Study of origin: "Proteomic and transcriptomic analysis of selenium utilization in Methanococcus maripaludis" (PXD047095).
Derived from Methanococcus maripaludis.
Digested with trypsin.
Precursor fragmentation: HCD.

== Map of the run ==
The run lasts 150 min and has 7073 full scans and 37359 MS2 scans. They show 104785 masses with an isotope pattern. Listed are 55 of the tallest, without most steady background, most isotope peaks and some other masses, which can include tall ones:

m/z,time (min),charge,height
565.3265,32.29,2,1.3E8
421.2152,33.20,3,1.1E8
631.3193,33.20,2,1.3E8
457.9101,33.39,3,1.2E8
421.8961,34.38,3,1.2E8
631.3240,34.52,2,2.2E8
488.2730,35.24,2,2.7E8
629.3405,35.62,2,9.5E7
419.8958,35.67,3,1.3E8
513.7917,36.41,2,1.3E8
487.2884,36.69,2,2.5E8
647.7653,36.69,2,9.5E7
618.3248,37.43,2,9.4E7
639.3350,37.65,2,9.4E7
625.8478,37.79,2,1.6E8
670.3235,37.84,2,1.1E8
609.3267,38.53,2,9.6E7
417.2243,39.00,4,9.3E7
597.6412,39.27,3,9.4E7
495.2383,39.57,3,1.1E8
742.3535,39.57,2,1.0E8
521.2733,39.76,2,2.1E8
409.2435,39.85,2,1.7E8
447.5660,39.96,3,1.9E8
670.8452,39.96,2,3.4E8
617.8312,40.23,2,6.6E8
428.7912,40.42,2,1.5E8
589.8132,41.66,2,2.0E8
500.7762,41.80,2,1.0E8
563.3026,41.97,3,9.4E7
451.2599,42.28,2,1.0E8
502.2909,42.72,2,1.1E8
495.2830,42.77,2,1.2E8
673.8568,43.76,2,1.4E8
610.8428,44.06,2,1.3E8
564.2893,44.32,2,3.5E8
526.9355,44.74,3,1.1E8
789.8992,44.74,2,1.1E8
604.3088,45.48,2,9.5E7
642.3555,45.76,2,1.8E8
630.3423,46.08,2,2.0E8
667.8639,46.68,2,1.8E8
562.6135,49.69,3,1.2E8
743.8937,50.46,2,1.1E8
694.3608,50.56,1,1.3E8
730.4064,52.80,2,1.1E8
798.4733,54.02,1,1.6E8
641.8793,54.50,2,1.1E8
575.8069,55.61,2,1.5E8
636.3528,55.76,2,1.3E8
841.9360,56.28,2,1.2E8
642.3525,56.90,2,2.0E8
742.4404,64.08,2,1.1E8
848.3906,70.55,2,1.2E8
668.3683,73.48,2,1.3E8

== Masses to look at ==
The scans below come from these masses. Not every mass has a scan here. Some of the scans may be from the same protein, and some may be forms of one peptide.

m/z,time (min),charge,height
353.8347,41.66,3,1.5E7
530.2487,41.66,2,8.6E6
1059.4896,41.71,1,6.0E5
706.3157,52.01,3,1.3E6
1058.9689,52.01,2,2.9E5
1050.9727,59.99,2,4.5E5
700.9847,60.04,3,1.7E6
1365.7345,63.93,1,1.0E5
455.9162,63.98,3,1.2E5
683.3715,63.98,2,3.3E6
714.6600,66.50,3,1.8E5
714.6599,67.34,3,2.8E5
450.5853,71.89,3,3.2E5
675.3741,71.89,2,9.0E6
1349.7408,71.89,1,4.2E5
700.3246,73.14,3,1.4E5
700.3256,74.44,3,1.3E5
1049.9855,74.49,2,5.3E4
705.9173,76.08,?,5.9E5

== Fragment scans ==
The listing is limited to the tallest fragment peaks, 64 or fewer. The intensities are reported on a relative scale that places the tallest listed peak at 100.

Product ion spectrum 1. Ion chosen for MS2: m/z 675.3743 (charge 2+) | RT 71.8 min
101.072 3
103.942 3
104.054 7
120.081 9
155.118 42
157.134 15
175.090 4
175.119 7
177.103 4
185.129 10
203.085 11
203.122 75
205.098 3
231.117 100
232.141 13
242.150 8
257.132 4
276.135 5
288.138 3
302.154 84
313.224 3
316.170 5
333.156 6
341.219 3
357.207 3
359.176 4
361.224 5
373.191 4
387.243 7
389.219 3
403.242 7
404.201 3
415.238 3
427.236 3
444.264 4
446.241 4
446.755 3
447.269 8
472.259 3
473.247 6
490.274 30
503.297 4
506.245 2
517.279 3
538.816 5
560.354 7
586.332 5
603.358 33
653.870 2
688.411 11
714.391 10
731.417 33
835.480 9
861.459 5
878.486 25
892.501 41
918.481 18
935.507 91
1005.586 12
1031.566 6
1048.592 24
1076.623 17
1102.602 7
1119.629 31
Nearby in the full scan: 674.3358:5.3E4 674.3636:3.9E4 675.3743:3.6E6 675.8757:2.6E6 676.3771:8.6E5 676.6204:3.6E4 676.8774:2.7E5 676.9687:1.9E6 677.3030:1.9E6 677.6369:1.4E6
What it could be:
  VMALGFQLSK(carb)GR: highly likely
Source protein: Fructose-1,6-bisphosphate aldolase/phosphatase (fbp, A0A2L1C9W3)
Explained peaks:
101.072 3 Imm-Q
103.942 3 unknown
104.054 7 Imm-M
120.081 9 Imm-F
155.118 42 unknown
157.134 15 int AL-28
175.090 4 int MA-28
175.119 7 y1
177.103 4 int GF-28
185.129 10 int AL
203.085 11 int MA
203.122 75 a2
205.098 3 int GF
231.117 100 b2
232.141 13 y2
242.150 8 int QL
257.132 4 unknown
276.135 5 int FQ
288.138 3 unknown
302.154 84 b3
313.224 3 unknown
316.170 5 int MAL
333.156 6 int GFQ
341.219 3 unknown
357.207 3 y6-18^2+
359.176 4 unknown
361.224 5 unknown
373.191 4 int MALG
387.243 7 a4
389.219 3 int FQL
403.242 7 y3
404.201 3 unknown
415.238 3 b4
427.236 3 unknown
444.264 4 a5
446.241 4 int LGFQ
446.755 3 unknown
447.269 8 unknown
472.259 3 b5
473.247 6 y4-17
490.274 30 y4
503.297 4 unknown
506.245 2 unknown
517.279 3 unknown
538.816 5 unknown
560.354 7 unknown
586.332 5 y5-17
603.358 33 y5
653.870 2 unknown
688.411 11 unknown
714.391 10 y6-17
731.417 33 y6
835.480 9 unknown
861.459 5 y7-17
878.486 25 y7
892.501 41 unknown
918.481 18 y8-17
935.507 91 y8
1005.586 12 unknown
1031.566 6 y9-17
1048.592 24 y9
1076.623 17 unknown
1102.602 7 y10-17
1119.629 31 y10

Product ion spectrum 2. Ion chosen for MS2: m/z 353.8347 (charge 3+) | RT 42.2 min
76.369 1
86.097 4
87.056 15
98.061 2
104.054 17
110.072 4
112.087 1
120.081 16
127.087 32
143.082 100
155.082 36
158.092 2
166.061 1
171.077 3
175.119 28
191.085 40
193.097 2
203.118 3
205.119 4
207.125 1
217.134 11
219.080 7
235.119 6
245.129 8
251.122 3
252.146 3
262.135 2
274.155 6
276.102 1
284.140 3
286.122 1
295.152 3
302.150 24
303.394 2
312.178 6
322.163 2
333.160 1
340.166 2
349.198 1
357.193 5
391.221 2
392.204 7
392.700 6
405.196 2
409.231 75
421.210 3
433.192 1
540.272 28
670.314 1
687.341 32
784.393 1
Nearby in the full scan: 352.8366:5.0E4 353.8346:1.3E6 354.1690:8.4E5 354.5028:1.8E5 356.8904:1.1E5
What it could be:
  SMGPFMPHR: almost certain
Source protein: Fructose-1,6-bisphosphate aldolase/phosphatase (fbp, A0A2L1C9W3)
Explained peaks:
76.369 1 unknown
86.097 4 unknown
87.056 15 unknown
98.061 2 unknown
104.054 17 Imm-M
110.072 4 Imm-H
112.087 1 Imm-R-17
120.081 16 Imm-F
127.087 32 int GP-28
143.082 100 unknown
155.082 36 int GP
158.092 2 y1-17
166.061 1 unknown
171.077 3 unknown
175.119 28 y1
191.085 40 a2
193.097 2 unknown
203.118 3 unknown
205.119 4 y3^2+
207.125 1 int PH-28
217.134 11 int PF-28
219.080 7 b2
235.119 6 int PH
245.129 8 int PF
251.122 3 unknown
252.146 3 unknown
262.135 2 y6^3+
274.155 6 unknown
276.102 1 b3
284.140 3 unknown
286.122 1 int MGP
295.152 3 y2-17
302.150 24 int GPF
303.394 2 unknown
312.178 6 y2
322.163 2 unknown
333.160 1 unknown
340.166 2 unknown
349.198 1 unknown
357.193 5 unknown
391.221 2 y3-18
392.204 7 y3-17
392.700 6 y6^2+
405.196 2 unknown
409.231 75 y3
421.210 3 y7^2+
433.192 1 int MGPF
540.272 28 y4
670.314 1 y5-17
687.341 32 y5
784.393 1 y6

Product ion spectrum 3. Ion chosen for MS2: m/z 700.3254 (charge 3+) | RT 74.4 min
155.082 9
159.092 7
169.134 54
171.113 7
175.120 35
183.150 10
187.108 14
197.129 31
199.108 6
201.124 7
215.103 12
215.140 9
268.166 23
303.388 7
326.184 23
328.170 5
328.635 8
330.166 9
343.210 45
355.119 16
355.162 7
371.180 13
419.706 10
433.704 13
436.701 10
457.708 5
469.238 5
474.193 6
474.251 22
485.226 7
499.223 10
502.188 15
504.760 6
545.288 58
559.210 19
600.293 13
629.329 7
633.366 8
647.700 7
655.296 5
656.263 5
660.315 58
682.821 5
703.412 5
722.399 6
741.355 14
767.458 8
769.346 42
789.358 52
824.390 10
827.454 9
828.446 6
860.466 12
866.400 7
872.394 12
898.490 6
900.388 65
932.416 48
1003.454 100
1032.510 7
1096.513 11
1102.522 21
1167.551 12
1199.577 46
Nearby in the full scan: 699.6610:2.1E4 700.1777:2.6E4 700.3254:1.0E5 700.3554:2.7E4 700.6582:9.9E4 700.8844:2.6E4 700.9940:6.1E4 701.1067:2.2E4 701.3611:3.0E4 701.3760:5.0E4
What it could be:
  GC(cam)HFGPIMPVAE(me)EDAMPAR: highly likely
Source protein: Fructose-1,6-bisphosphate aldolase/phosphatase (fbp, A0A2L1C9W3)
Explained peaks:
155.082 9 int GP
159.092 7 unknown
169.134 54 int PV-28
171.113 7 int VA
175.120 35 y1
183.150 10 unknown
187.108 14 int AE(me)-28
197.129 31 int PV
199.108 6 unknown
201.124 7 unknown
215.103 12 int AE(me)
215.140 9 unknown
268.166 23 int GPI
303.388 7 unknown
326.184 23 y3-17
328.170 5 int MPV
328.635 8 b6^2+
330.166 9 unknown
343.210 45 y3
355.119 16 b3
355.162 7 unknown
371.180 13 unknown
419.706 10 unknown
433.704 13 unknown
436.701 10 unknown
457.708 5 y8-18^2+
469.238 5 unknown
474.193 6 a4
474.251 22 y4
485.226 7 unknown
499.223 10 b9^2+
502.188 15 b4
504.760 6 unknown
545.288 58 y5
559.210 19 b5
600.293 13 y11^2+
629.329 7 unknown
633.366 8 unknown
647.700 7 unknown
655.296 5 int PVAE(me)ED
656.263 5 b6
660.315 58 y6
682.821 5 unknown
703.412 5 unknown
722.399 6 unknown
741.355 14 a7
767.458 8 unknown
769.346 42 b7
789.358 52 y7
824.390 10 unknown
827.454 9 unknown
828.446 6 unknown
860.466 12 unknown
866.400 7 unknown
872.394 12 a8
898.490 6 unknown
900.388 65 b8
932.416 48 y8
1003.454 100 y9
1032.510 7 unknown
1096.513 11 b10
1102.522 21 y10
1167.551 12 b11
1199.577 46 y11

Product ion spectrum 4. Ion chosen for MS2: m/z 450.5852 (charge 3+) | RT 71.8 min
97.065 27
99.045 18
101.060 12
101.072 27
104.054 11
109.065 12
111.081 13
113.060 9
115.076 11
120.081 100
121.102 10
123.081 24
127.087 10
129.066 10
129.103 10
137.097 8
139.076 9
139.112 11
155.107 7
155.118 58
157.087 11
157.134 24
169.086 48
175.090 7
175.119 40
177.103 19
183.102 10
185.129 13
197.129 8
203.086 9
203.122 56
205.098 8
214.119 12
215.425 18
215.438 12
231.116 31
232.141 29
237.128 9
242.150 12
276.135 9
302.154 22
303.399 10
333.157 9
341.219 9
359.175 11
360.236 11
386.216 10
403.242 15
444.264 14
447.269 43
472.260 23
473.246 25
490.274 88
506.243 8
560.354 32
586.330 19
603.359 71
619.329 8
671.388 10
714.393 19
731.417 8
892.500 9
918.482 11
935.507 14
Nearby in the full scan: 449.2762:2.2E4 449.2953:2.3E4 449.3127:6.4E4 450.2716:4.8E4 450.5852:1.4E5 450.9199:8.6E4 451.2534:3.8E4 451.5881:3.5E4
Same neutral mass as scan 1, at another charge and at about the same time. Recurring here: that scan's b5, y1, y2, y3, y4, y5, y6 and y8.
What it could be:
  VMALGFQLSK(carb)GR: highly likely
Source protein: Fructose-1,6-bisphosphate aldolase/phosphatase (fbp, A0A2L1C9W3)
Explained peaks:
97.065 27 unknown
99.045 18 unknown
101.060 12 unknown
101.072 27 Imm-Q
104.054 11 Imm-M
109.065 12 unknown
111.081 13 unknown
113.060 9 unknown
115.076 11 unknown
120.081 100 Imm-F
121.102 10 unknown
123.081 24 unknown
127.087 10 unknown
129.066 10 unknown
129.103 10 unknown
137.097 8 unknown
139.076 9 unknown
139.112 11 unknown
155.107 7 unknown
155.118 58 unknown
157.087 11 unknown
157.134 24 int AL-28
169.086 48 unknown
175.090 7 int MA-28
175.119 40 y1
177.103 19 int GF-28
183.102 10 unknown
185.129 13 int AL
197.129 8 unknown
203.086 9 int MA
203.122 56 a2
205.098 8 int GF
214.119 12 unknown
215.425 18 unknown
215.438 12 unknown
231.116 31 b2
232.141 29 y2
237.128 9 y4-17^2+
242.150 12 int QL
276.135 9 int FQ
302.154 22 b3
303.399 10 unknown
333.157 9 int GFQ
341.219 9 unknown
359.175 11 unknown
360.236 11 unknown
386.216 10 y3-17
403.242 15 y3
444.264 14 a5
447.269 43 unknown
472.260 23 b5
473.246 25 y4-17
490.274 88 y4
506.243 8 unknown
560.354 32 unknown
586.330 19 y5-17
603.359 71 y5
619.329 8 b6
671.388 10 unknown
714.393 19 y6-17
731.417 8 y6
892.500 9 unknown
918.482 11 y8-17
935.507 14 y8

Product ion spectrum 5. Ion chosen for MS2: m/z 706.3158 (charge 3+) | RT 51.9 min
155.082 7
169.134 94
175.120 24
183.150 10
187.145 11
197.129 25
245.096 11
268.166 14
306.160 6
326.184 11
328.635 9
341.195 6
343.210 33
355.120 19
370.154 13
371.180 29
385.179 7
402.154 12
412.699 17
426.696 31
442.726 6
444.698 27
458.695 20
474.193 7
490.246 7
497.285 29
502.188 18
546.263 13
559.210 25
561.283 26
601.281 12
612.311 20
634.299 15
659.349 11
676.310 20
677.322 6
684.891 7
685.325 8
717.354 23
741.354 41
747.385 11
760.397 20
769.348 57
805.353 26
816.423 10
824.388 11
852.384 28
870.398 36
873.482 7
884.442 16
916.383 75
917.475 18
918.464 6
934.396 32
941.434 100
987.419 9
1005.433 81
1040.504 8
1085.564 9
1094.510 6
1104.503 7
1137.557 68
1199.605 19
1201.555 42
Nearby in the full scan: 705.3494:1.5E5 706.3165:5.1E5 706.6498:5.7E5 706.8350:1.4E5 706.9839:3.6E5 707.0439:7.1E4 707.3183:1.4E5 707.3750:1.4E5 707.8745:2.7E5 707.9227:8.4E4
Relative to scan 3, the neutral mass is about 17.97 Da heavier. Recurring here: scan 3's b3, b4, b5, b6^2+, b7, y1 and y3.
What it could be:
  GC(cam)HFGPIM(ox)PVAEEDAM(ox)PAR: almost certain
Source protein: Fructose-1,6-bisphosphate aldolase/phosphatase (fbp, A0A2L1C9W3)
Explained peaks:
155.082 7 int GP
169.134 94 int PV-28
175.120 24 y1
183.150 10 unknown
187.145 11 unknown
197.129 25 int PV
245.096 11 int M(ox)P
268.166 14 int GPI
306.160 6 unknown
326.184 11 y3-17
328.635 9 b6^2+
341.195 6 unknown
343.210 33 y3
355.120 19 b3
370.154 13 unknown
371.180 29 unknown
385.179 7 b7^2+
402.154 12 unknown
412.699 17 unknown
426.696 31 unknown
442.726 6 unknown
444.698 27 unknown
458.695 20 b8^2+
474.193 7 a4
490.246 7 y4
497.285 29 y5-64
502.188 18 b4
546.263 13 unknown
559.210 25 b5
561.283 26 y5
601.281 12 y11^2+
612.311 20 y6-64
634.299 15 unknown
659.349 11 unknown
676.310 20 y6
677.322 6 unknown
684.891 7 unknown
685.325 8 unknown
717.354 23 unknown
741.354 41 a7
747.385 11 unknown
760.397 20 unknown
769.348 57 b7
805.353 26 y7
816.423 10 unknown
824.388 11 unknown
852.384 28 b8-64
870.398 36 y8-64
873.482 7 unknown
884.442 16 unknown
916.383 75 b8
917.475 18 unknown
918.464 6 unknown
934.396 32 y8
941.434 100 y17-18^2+
987.419 9 y9-18
1005.433 81 y9
1040.504 8 y10-64
1085.564 9 unknown
1094.510 6 unknown
1104.503 7 y10
1137.557 68 y11-64
1199.605 19 unknown
1201.555 42 y11

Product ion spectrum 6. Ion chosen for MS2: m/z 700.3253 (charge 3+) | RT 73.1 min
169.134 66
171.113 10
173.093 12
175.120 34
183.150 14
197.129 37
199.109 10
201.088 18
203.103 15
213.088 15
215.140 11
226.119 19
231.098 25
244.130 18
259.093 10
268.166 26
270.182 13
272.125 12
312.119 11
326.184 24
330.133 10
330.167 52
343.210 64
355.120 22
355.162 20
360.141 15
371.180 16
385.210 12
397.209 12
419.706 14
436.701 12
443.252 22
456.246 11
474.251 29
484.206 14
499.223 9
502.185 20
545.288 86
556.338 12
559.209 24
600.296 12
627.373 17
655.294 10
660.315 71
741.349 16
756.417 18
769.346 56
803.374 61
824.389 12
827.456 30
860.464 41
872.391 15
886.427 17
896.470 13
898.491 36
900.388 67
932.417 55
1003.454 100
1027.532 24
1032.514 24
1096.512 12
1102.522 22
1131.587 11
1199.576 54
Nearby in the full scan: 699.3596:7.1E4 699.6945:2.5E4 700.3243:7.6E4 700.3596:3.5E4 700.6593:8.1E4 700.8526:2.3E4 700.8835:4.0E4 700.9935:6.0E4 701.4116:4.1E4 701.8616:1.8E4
Same precursor as scan 3. A modification may sit on another residue here, which would move the fragments between the two sites. The peaks in common include that scan's y4, y5, y6, y8, y9, y10, y11 and y11^2+.
What it could be:
  GC(cam)HFGPIMPVAEE(me)DAMPAR: highly likely
Source protein: Fructose-1,6-bisphosphate aldolase/phosphatase (fbp, A0A2L1C9W3)
Explained peaks:
169.134 66 int PV-28
171.113 10 int VA
173.093 12 int AE-28
175.120 34 y1
183.150 14 unknown
197.129 37 int PV
199.109 10 unknown
201.088 18 int AE
203.103 15 unknown
213.088 15 unknown
215.140 11 unknown
226.119 19 unknown
231.098 25 int E(me)D-28
244.130 18 unknown
259.093 10 int E(me)D
268.166 26 int GPI
270.182 13 unknown
272.125 12 unknown
312.119 11 int E(me)DA-18
326.184 24 y3-17
330.133 10 int E(me)DA
330.167 52 unknown
343.210 64 y3
355.120 22 b3
355.162 20 unknown
360.141 15 unknown
371.180 16 unknown
385.210 12 unknown
397.209 12 int PVAE
419.706 14 unknown
436.701 12 unknown
443.252 22 unknown
456.246 11 unknown
474.251 29 y4
484.206 14 unknown
499.223 9 b9^2+
502.185 20 b4
545.288 86 y5
556.338 12 unknown
559.209 24 b5
600.296 12 y11^2+
627.373 17 unknown
655.294 10 int PVAEE(me)D
660.315 71 y6
741.349 16 a7
756.417 18 unknown
769.346 56 b7
803.374 61 y7
824.389 12 unknown
827.456 30 unknown
860.464 41 unknown
872.391 15 a8
886.427 17 unknown
896.470 13 unknown
898.491 36 unknown
900.388 67 b8
932.417 55 y8
1003.454 100 y9
1027.532 24 unknown
1032.514 24 unknown
1096.512 12 b10
1102.522 22 y10
1131.587 11 unknown
1199.576 54 y11

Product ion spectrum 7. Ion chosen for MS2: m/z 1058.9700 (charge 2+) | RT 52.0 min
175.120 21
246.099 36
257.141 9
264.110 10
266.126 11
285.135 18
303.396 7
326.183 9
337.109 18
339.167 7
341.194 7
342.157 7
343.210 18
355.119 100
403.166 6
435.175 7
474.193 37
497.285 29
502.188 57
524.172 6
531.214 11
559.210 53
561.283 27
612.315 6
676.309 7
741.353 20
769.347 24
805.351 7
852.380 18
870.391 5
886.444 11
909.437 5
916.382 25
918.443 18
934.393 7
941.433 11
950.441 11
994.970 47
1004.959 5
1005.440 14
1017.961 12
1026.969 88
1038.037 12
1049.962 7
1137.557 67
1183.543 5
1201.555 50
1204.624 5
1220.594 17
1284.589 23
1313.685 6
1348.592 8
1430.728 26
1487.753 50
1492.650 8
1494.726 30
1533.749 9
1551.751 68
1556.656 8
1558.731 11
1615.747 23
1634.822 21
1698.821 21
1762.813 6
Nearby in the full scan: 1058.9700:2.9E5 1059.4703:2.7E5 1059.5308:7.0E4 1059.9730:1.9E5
Same neutral mass as scan 5, at another charge and at about the same time. Recurring here: scan 5's y1, y3, y5, y6, y7, y8, y9 and y11.
What it could be:
  GC(cam)HFGPIM(ox)PVAEEDAM(ox)PAR: almost certain
Source protein: Fructose-1,6-bisphosphate aldolase/phosphatase (fbp, A0A2L1C9W3)
Explained peaks:
175.120 21 y1
246.099 36 unknown
257.141 9 unknown
264.110 10 unknown
266.126 11 unknown
285.135 18 unknown
303.396 7 unknown
326.183 9 y3-17
337.109 18 b3-18
339.167 7 unknown
341.194 7 unknown
342.157 7 int HFG
343.210 18 y3
355.119 100 b3
403.166 6 unknown
435.175 7 unknown
474.193 37 a4
497.285 29 y5-64
502.188 57 b4
524.172 6 unknown
531.214 11 a5
559.210 53 b5
561.283 27 y5
612.315 6 y6-64
676.309 7 y6
741.353 20 a7
769.347 24 b7
805.351 7 y7
852.380 18 b8-64
870.391 5 y8-64
886.444 11 unknown
909.437 5 unknown
916.382 25 b8
918.443 18 y17-64^2+
934.393 7 y8
941.433 11 y17-18^2+
950.441 11 y17^2+
994.970 47 unknown
1004.959 5 unknown
1005.440 14 y9
1017.961 12 unknown
1026.969 88 precursor-64^2+
1038.037 12 unknown
1049.962 7 precursor-18^2+
1137.557 67 y11-64
1183.543 5 b11
1201.555 50 y11
1204.624 5 unknown
1220.594 17 unknown
1284.589 23 y12-64
1313.685 6 unknown
1348.592 8 y12
1430.728 26 unknown
1487.753 50 unknown
1492.650 8 b14-64
1494.726 30 y14-64
1533.749 9 unknown
1551.751 68 y15-64
1556.656 8 b14
1558.731 11 y14
1615.747 23 y15
1634.822 21 unknown
1698.821 21 y16-64
1762.813 6 y16

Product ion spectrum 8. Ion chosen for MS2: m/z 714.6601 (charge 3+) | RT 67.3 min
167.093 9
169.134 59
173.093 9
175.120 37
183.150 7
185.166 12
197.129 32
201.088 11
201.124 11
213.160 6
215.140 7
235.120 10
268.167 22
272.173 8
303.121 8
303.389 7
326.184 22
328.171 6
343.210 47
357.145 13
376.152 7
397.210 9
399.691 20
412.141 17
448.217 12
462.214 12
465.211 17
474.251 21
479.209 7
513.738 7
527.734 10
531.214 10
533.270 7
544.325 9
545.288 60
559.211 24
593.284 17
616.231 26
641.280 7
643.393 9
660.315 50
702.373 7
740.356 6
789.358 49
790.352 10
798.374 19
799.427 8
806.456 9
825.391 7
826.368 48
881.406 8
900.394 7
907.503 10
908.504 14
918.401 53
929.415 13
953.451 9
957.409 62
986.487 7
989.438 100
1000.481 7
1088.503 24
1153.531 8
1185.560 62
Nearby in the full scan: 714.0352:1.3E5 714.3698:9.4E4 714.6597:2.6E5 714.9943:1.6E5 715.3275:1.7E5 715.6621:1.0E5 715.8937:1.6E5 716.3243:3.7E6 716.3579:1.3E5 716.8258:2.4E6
Compared with scan 3, the neutral mass is about 43.00 Da heavier. Recurring here: scan 3's y1, y3, y4, y5, y6 and y7.
What it could be:
  GC(cam)H(cam)FGPIMPVAEEDAMPAR: about even
  (cam)-GC(cam)HFGPIMPVAEEDAMPAR: less likely
Source protein: Fructose-1,6-bisphosphate aldolase/phosphatase (fbp, A0A2L1C9W3), if the peptide is right
Explained peaks under the best match:
167.093 9 unknown
169.134 59 int PV-28
173.093 9 int AE-28
175.120 37 y1
183.150 7 unknown
185.166 12 unknown
197.129 32 int PV
201.088 11 int AE
201.124 11 unknown
213.160 6 unknown
215.140 7 unknown
235.120 10 unknown
268.167 22 int GPI
272.173 8 unknown
303.121 8 unknown
303.389 7 unknown
326.184 22 y3-17
328.171 6 int MPV
343.210 47 y3
357.145 13 b6^2+
376.152 7 unknown
397.210 9 int PVAE
399.691 20 unknown
412.141 17 b3
448.217 12 unknown
462.214 12 unknown
465.211 17 unknown
474.251 21 y4
479.209 7 b8^2+
513.738 7 unknown
527.734 10 b9^2+
531.214 10 a4
533.270 7 unknown
544.325 9 unknown
545.288 60 y5
559.211 24 b4
593.284 17 y11^2+
616.231 26 b5
641.280 7 int PVAEED
643.393 9 unknown
660.315 50 y6
702.373 7 unknown
740.356 6 unknown
789.358 49 y7
790.352 10 unknown
798.374 19 a7
799.427 8 unknown
806.456 9 unknown
825.391 7 unknown
826.368 48 b7
881.406 8 unknown
900.394 7 unknown
907.503 10 unknown
908.504 14 unknown
918.401 53 y8
929.415 13 a8
953.451 9 unknown
957.409 62 b8
986.487 7 unknown
989.438 100 y9
1000.481 7 unknown
1088.503 24 y10
1153.531 8 b10
1185.560 62 y11

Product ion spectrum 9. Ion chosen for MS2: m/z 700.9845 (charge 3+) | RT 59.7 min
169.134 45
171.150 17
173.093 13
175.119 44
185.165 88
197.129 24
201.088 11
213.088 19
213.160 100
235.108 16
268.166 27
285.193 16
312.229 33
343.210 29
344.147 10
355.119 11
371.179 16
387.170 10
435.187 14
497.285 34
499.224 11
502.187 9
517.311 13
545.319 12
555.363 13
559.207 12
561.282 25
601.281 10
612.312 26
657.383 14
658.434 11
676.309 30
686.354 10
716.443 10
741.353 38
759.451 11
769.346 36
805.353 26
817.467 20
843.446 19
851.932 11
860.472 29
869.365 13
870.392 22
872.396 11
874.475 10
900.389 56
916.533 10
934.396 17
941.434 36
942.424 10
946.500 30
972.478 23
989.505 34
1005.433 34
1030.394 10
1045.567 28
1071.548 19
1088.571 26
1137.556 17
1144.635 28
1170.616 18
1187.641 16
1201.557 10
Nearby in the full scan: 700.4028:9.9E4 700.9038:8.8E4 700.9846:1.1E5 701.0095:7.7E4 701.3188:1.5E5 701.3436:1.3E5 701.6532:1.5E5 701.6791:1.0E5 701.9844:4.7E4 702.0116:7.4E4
Relative to scan 7, this peptide measures about 15.99 Da lighter. Shared peaks include that scan's y1, y3, y5, y6, y7, y8, y9 and y11. Shifted by that mass: scan 7's b8 to 900.389.
What it could be:
  GC(cam)HFGPIMPVAEEDAM(ox)PAR: almost certain
Source protein: Fructose-1,6-bisphosphate aldolase/phosphatase (fbp, A0A2L1C9W3)
Explained peaks:
169.134 45 unknown
171.150 17 unknown
173.093 13 unknown
175.119 44 y1
185.165 88 unknown
197.129 24 unknown
201.088 11 unknown
213.088 19 unknown
213.160 100 unknown
235.108 16 unknown
268.166 27 int GPI
285.193 16 unknown
312.229 33 unknown
343.210 29 y3
344.147 10 unknown
355.119 11 b3
371.179 16 unknown
387.170 10 int AM(ox)PA
435.187 14 unknown
497.285 34 y5-64
499.224 11 b9^2+
502.187 9 b4
517.311 13 unknown
545.319 12 unknown
555.363 13 unknown
559.207 12 b5
561.282 25 y5
601.281 10 y11^2+
612.312 26 y6-64
657.383 14 unknown
658.434 11 unknown
676.309 30 y6
686.354 10 unknown
716.443 10 unknown
741.353 38 a7
759.451 11 unknown
769.346 36 b7
805.353 26 y7
817.467 20 unknown
843.446 19 unknown
851.932 11 unknown
860.472 29 unknown
869.365 13 unknown
870.392 22 y8-64
872.396 11 a8
874.475 10 unknown
900.389 56 b8
916.533 10 unknown
934.396 17 y8
941.434 36 y9-64
942.424 10 unknown
946.500 30 unknown
972.478 23 unknown
989.505 34 unknown
1005.433 34 y9
1030.394 10 unknown
1045.567 28 unknown
1071.548 19 unknown
1088.571 26 unknown
1137.556 17 y11-64
1144.635 28 unknown
1170.616 18 unknown
1187.641 16 unknown
1201.557 10 y11

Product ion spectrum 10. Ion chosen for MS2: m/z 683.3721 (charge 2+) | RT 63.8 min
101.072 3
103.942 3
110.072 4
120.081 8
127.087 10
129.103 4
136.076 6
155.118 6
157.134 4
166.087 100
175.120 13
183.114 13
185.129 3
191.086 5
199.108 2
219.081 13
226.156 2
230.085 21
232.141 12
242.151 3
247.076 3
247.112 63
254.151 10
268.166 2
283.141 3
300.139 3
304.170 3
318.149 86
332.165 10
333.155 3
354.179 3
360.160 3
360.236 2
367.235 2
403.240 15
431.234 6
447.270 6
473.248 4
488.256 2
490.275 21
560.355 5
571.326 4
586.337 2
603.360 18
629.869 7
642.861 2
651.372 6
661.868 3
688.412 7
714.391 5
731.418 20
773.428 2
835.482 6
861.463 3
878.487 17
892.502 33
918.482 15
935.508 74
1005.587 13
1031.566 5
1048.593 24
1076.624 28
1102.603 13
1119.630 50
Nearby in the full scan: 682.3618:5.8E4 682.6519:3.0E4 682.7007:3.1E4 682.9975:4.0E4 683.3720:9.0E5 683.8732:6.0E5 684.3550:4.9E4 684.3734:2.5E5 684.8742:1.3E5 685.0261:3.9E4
Against scan 1, this peptide measures about 16.00 Da heavier. Shared peaks include scan 1's y3, y4, y5, y6, y7, y8, y9 and y10. Moved by the same mass: scan 1's b2 to 247.112, b3 to 318.149, b4 to 431.234, b5 to 488.256.
What it could be:
  VM(ox)ALGFQLSK(carb)GR: highly likely
Source protein: Fructose-1,6-bisphosphate aldolase/phosphatase (fbp, A0A2L1C9W3)
Explained peaks:
101.072 3 Imm-Q
103.942 3 unknown
110.072 4 unknown
120.081 8 Imm-F
127.087 10 unknown
129.103 4 unknown
136.076 6 unknown
155.118 6 unknown
157.134 4 int AL-28
166.087 100 unknown
175.120 13 y1
183.114 13 b2-64
185.129 3 int AL
191.086 5 int M(ox)A-28
199.108 2 unknown
219.081 13 int M(ox)A
226.156 2 unknown
230.085 21 unknown
232.141 12 y2
242.151 3 int QL
247.076 3 unknown
247.112 63 b2
254.151 10 b3-64
268.166 2 unknown
283.141 3 unknown
300.139 3 b3-18
304.170 3 unknown
318.149 86 b3
332.165 10 int M(ox)AL
333.155 3 int GFQ
354.179 3 unknown
360.160 3 unknown
360.236 2 unknown
367.235 2 b4-64
403.240 15 y3
431.234 6 b4
447.270 6 unknown
473.248 4 y4-17
488.256 2 b5
490.275 21 y4
560.355 5 unknown
571.326 4 b6-64
586.337 2 y5-17
603.360 18 y5
629.869 7 unknown
642.861 2 unknown
651.372 6 precursor-64^2+
661.868 3 unknown
688.412 7 unknown
714.391 5 y6-17
731.418 20 y6
773.428 2 unknown
835.482 6 unknown
861.463 3 y7-17
878.487 17 y7
892.502 33 unknown
918.482 15 y8-17
935.508 74 y8
1005.587 13 unknown
1031.566 5 y9-17
1048.593 24 y9
1076.624 28 unknown
1102.603 13 y10-17
1119.630 50 y10

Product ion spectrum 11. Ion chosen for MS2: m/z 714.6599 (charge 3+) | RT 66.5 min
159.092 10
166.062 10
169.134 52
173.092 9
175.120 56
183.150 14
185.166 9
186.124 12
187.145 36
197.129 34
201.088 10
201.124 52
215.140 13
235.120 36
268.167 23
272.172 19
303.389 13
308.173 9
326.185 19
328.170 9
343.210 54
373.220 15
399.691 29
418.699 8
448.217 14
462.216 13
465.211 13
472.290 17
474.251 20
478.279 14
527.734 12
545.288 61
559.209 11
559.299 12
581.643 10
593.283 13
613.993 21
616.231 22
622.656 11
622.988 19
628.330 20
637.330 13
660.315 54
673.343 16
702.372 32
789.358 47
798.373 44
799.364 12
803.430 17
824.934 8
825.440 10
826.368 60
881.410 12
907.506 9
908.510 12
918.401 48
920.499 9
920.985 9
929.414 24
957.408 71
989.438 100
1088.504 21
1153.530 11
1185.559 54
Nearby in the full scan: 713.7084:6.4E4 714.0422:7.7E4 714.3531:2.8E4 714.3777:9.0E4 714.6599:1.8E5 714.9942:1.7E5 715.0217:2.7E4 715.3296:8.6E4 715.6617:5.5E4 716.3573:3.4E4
Relative to scan 3, the neutral mass is about 43.00 Da heavier. Recurring here: scan 3's y1, y3, y4, y5, y6 and y7.
What it could be:
  GC(cam)H(cam)FGPIMPVAEEDAMPAR: more likely than not
  (cam)-GC(cam)HFGPIMPVAEEDAMPAR: less likely
Source protein: Fructose-1,6-bisphosphate aldolase/phosphatase (fbp, A0A2L1C9W3), if the peptide is right
Explained peaks under the best match:
159.092 10 unknown
166.062 10 unknown
169.134 52 int PV-28
173.092 9 int AE-28
175.120 56 y1
183.150 14 unknown
185.166 9 unknown
186.124 12 unknown
187.145 36 unknown
197.129 34 int PV
201.088 10 int AE
201.124 52 unknown
215.140 13 unknown
235.120 36 unknown
268.167 23 int GPI
272.172 19 unknown
303.389 13 unknown
308.173 9 unknown
326.185 19 y3-17
328.170 9 int MPV
343.210 54 y3
373.220 15 unknown
399.691 29 unknown
418.699 8 unknown
448.217 14 unknown
462.216 13 unknown
465.211 13 unknown
472.290 17 unknown
474.251 20 y4
478.279 14 unknown
527.734 12 b9^2+
545.288 61 y5
559.209 11 b4
559.299 12 unknown
581.643 10 unknown
593.283 13 y11^2+
613.993 21 unknown
616.231 22 b5
622.656 11 unknown
622.988 19 unknown
628.330 20 unknown
637.330 13 unknown
660.315 54 y6
673.343 16 unknown
702.372 32 unknown
789.358 47 y7
798.373 44 a7
799.364 12 unknown
803.430 17 unknown
824.934 8 unknown
825.440 10 unknown
826.368 60 b7
881.410 12 unknown
907.506 9 unknown
908.510 12 unknown
918.401 48 y8
920.499 9 unknown
920.985 9 unknown
929.414 24 a8
957.408 71 b8
989.438 100 y9
1088.504 21 y10
1153.530 11 b10
1185.559 54 y11

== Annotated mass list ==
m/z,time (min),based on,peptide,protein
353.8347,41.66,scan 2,SMGPFMPHR,fbp
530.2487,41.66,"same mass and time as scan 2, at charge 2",SMGPFMPHR,fbp
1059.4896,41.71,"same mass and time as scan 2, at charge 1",SMGPFMPHR,fbp
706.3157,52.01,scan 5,GC(cam)HFGPIM(ox)PVAEEDAM(ox)PAR,fbp
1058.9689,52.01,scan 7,GC(cam)HFGPIM(ox)PVAEEDAM(ox)PAR,fbp
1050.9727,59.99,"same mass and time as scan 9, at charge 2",GC(cam)HFGPIMPVAEEDAM(ox)PAR,fbp
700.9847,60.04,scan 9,GC(cam)HFGPIMPVAEEDAM(ox)PAR,fbp
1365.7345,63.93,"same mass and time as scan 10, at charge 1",VM(ox)ALGFQLSK(carb)GR,fbp
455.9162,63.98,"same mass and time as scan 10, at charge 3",VM(ox)ALGFQLSK(carb)GR,fbp
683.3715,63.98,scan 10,VM(ox)ALGFQLSK(carb)GR,fbp
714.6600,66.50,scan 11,GC(cam)H(cam)FGPIMPVAEEDAMPAR (uncertain),"fbp, if the peptide is right"
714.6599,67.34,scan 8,GC(cam)H(cam)FGPIMPVAEEDAMPAR (uncertain),"fbp, if the peptide is right"
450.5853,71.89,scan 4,VMALGFQLSK(carb)GR,fbp
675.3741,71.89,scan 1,VMALGFQLSK(carb)GR,fbp
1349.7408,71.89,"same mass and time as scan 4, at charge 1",VMALGFQLSK(carb)GR,fbp
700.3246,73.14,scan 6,GC(cam)HFGPIMPVAEE(me)DAMPAR,fbp
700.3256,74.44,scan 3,GC(cam)HFGPIMPVAE(me)EDAMPAR,fbp
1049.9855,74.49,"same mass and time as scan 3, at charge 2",GC(cam)HFGPIMPVAE(me)EDAMPAR,fbp
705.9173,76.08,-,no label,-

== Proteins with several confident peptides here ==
- Scans 1, 2, 3, 4, 5, 6, 7, 9 and 10: 3 peptides of Fructose-1,6-bisphosphate aldolase/phosphatase (fbp, A0A2L1C9W3). These scans cover residues 267-285, 292-303 and 332-340 of its 383 residues. Scans 8 and 11 may belong here too.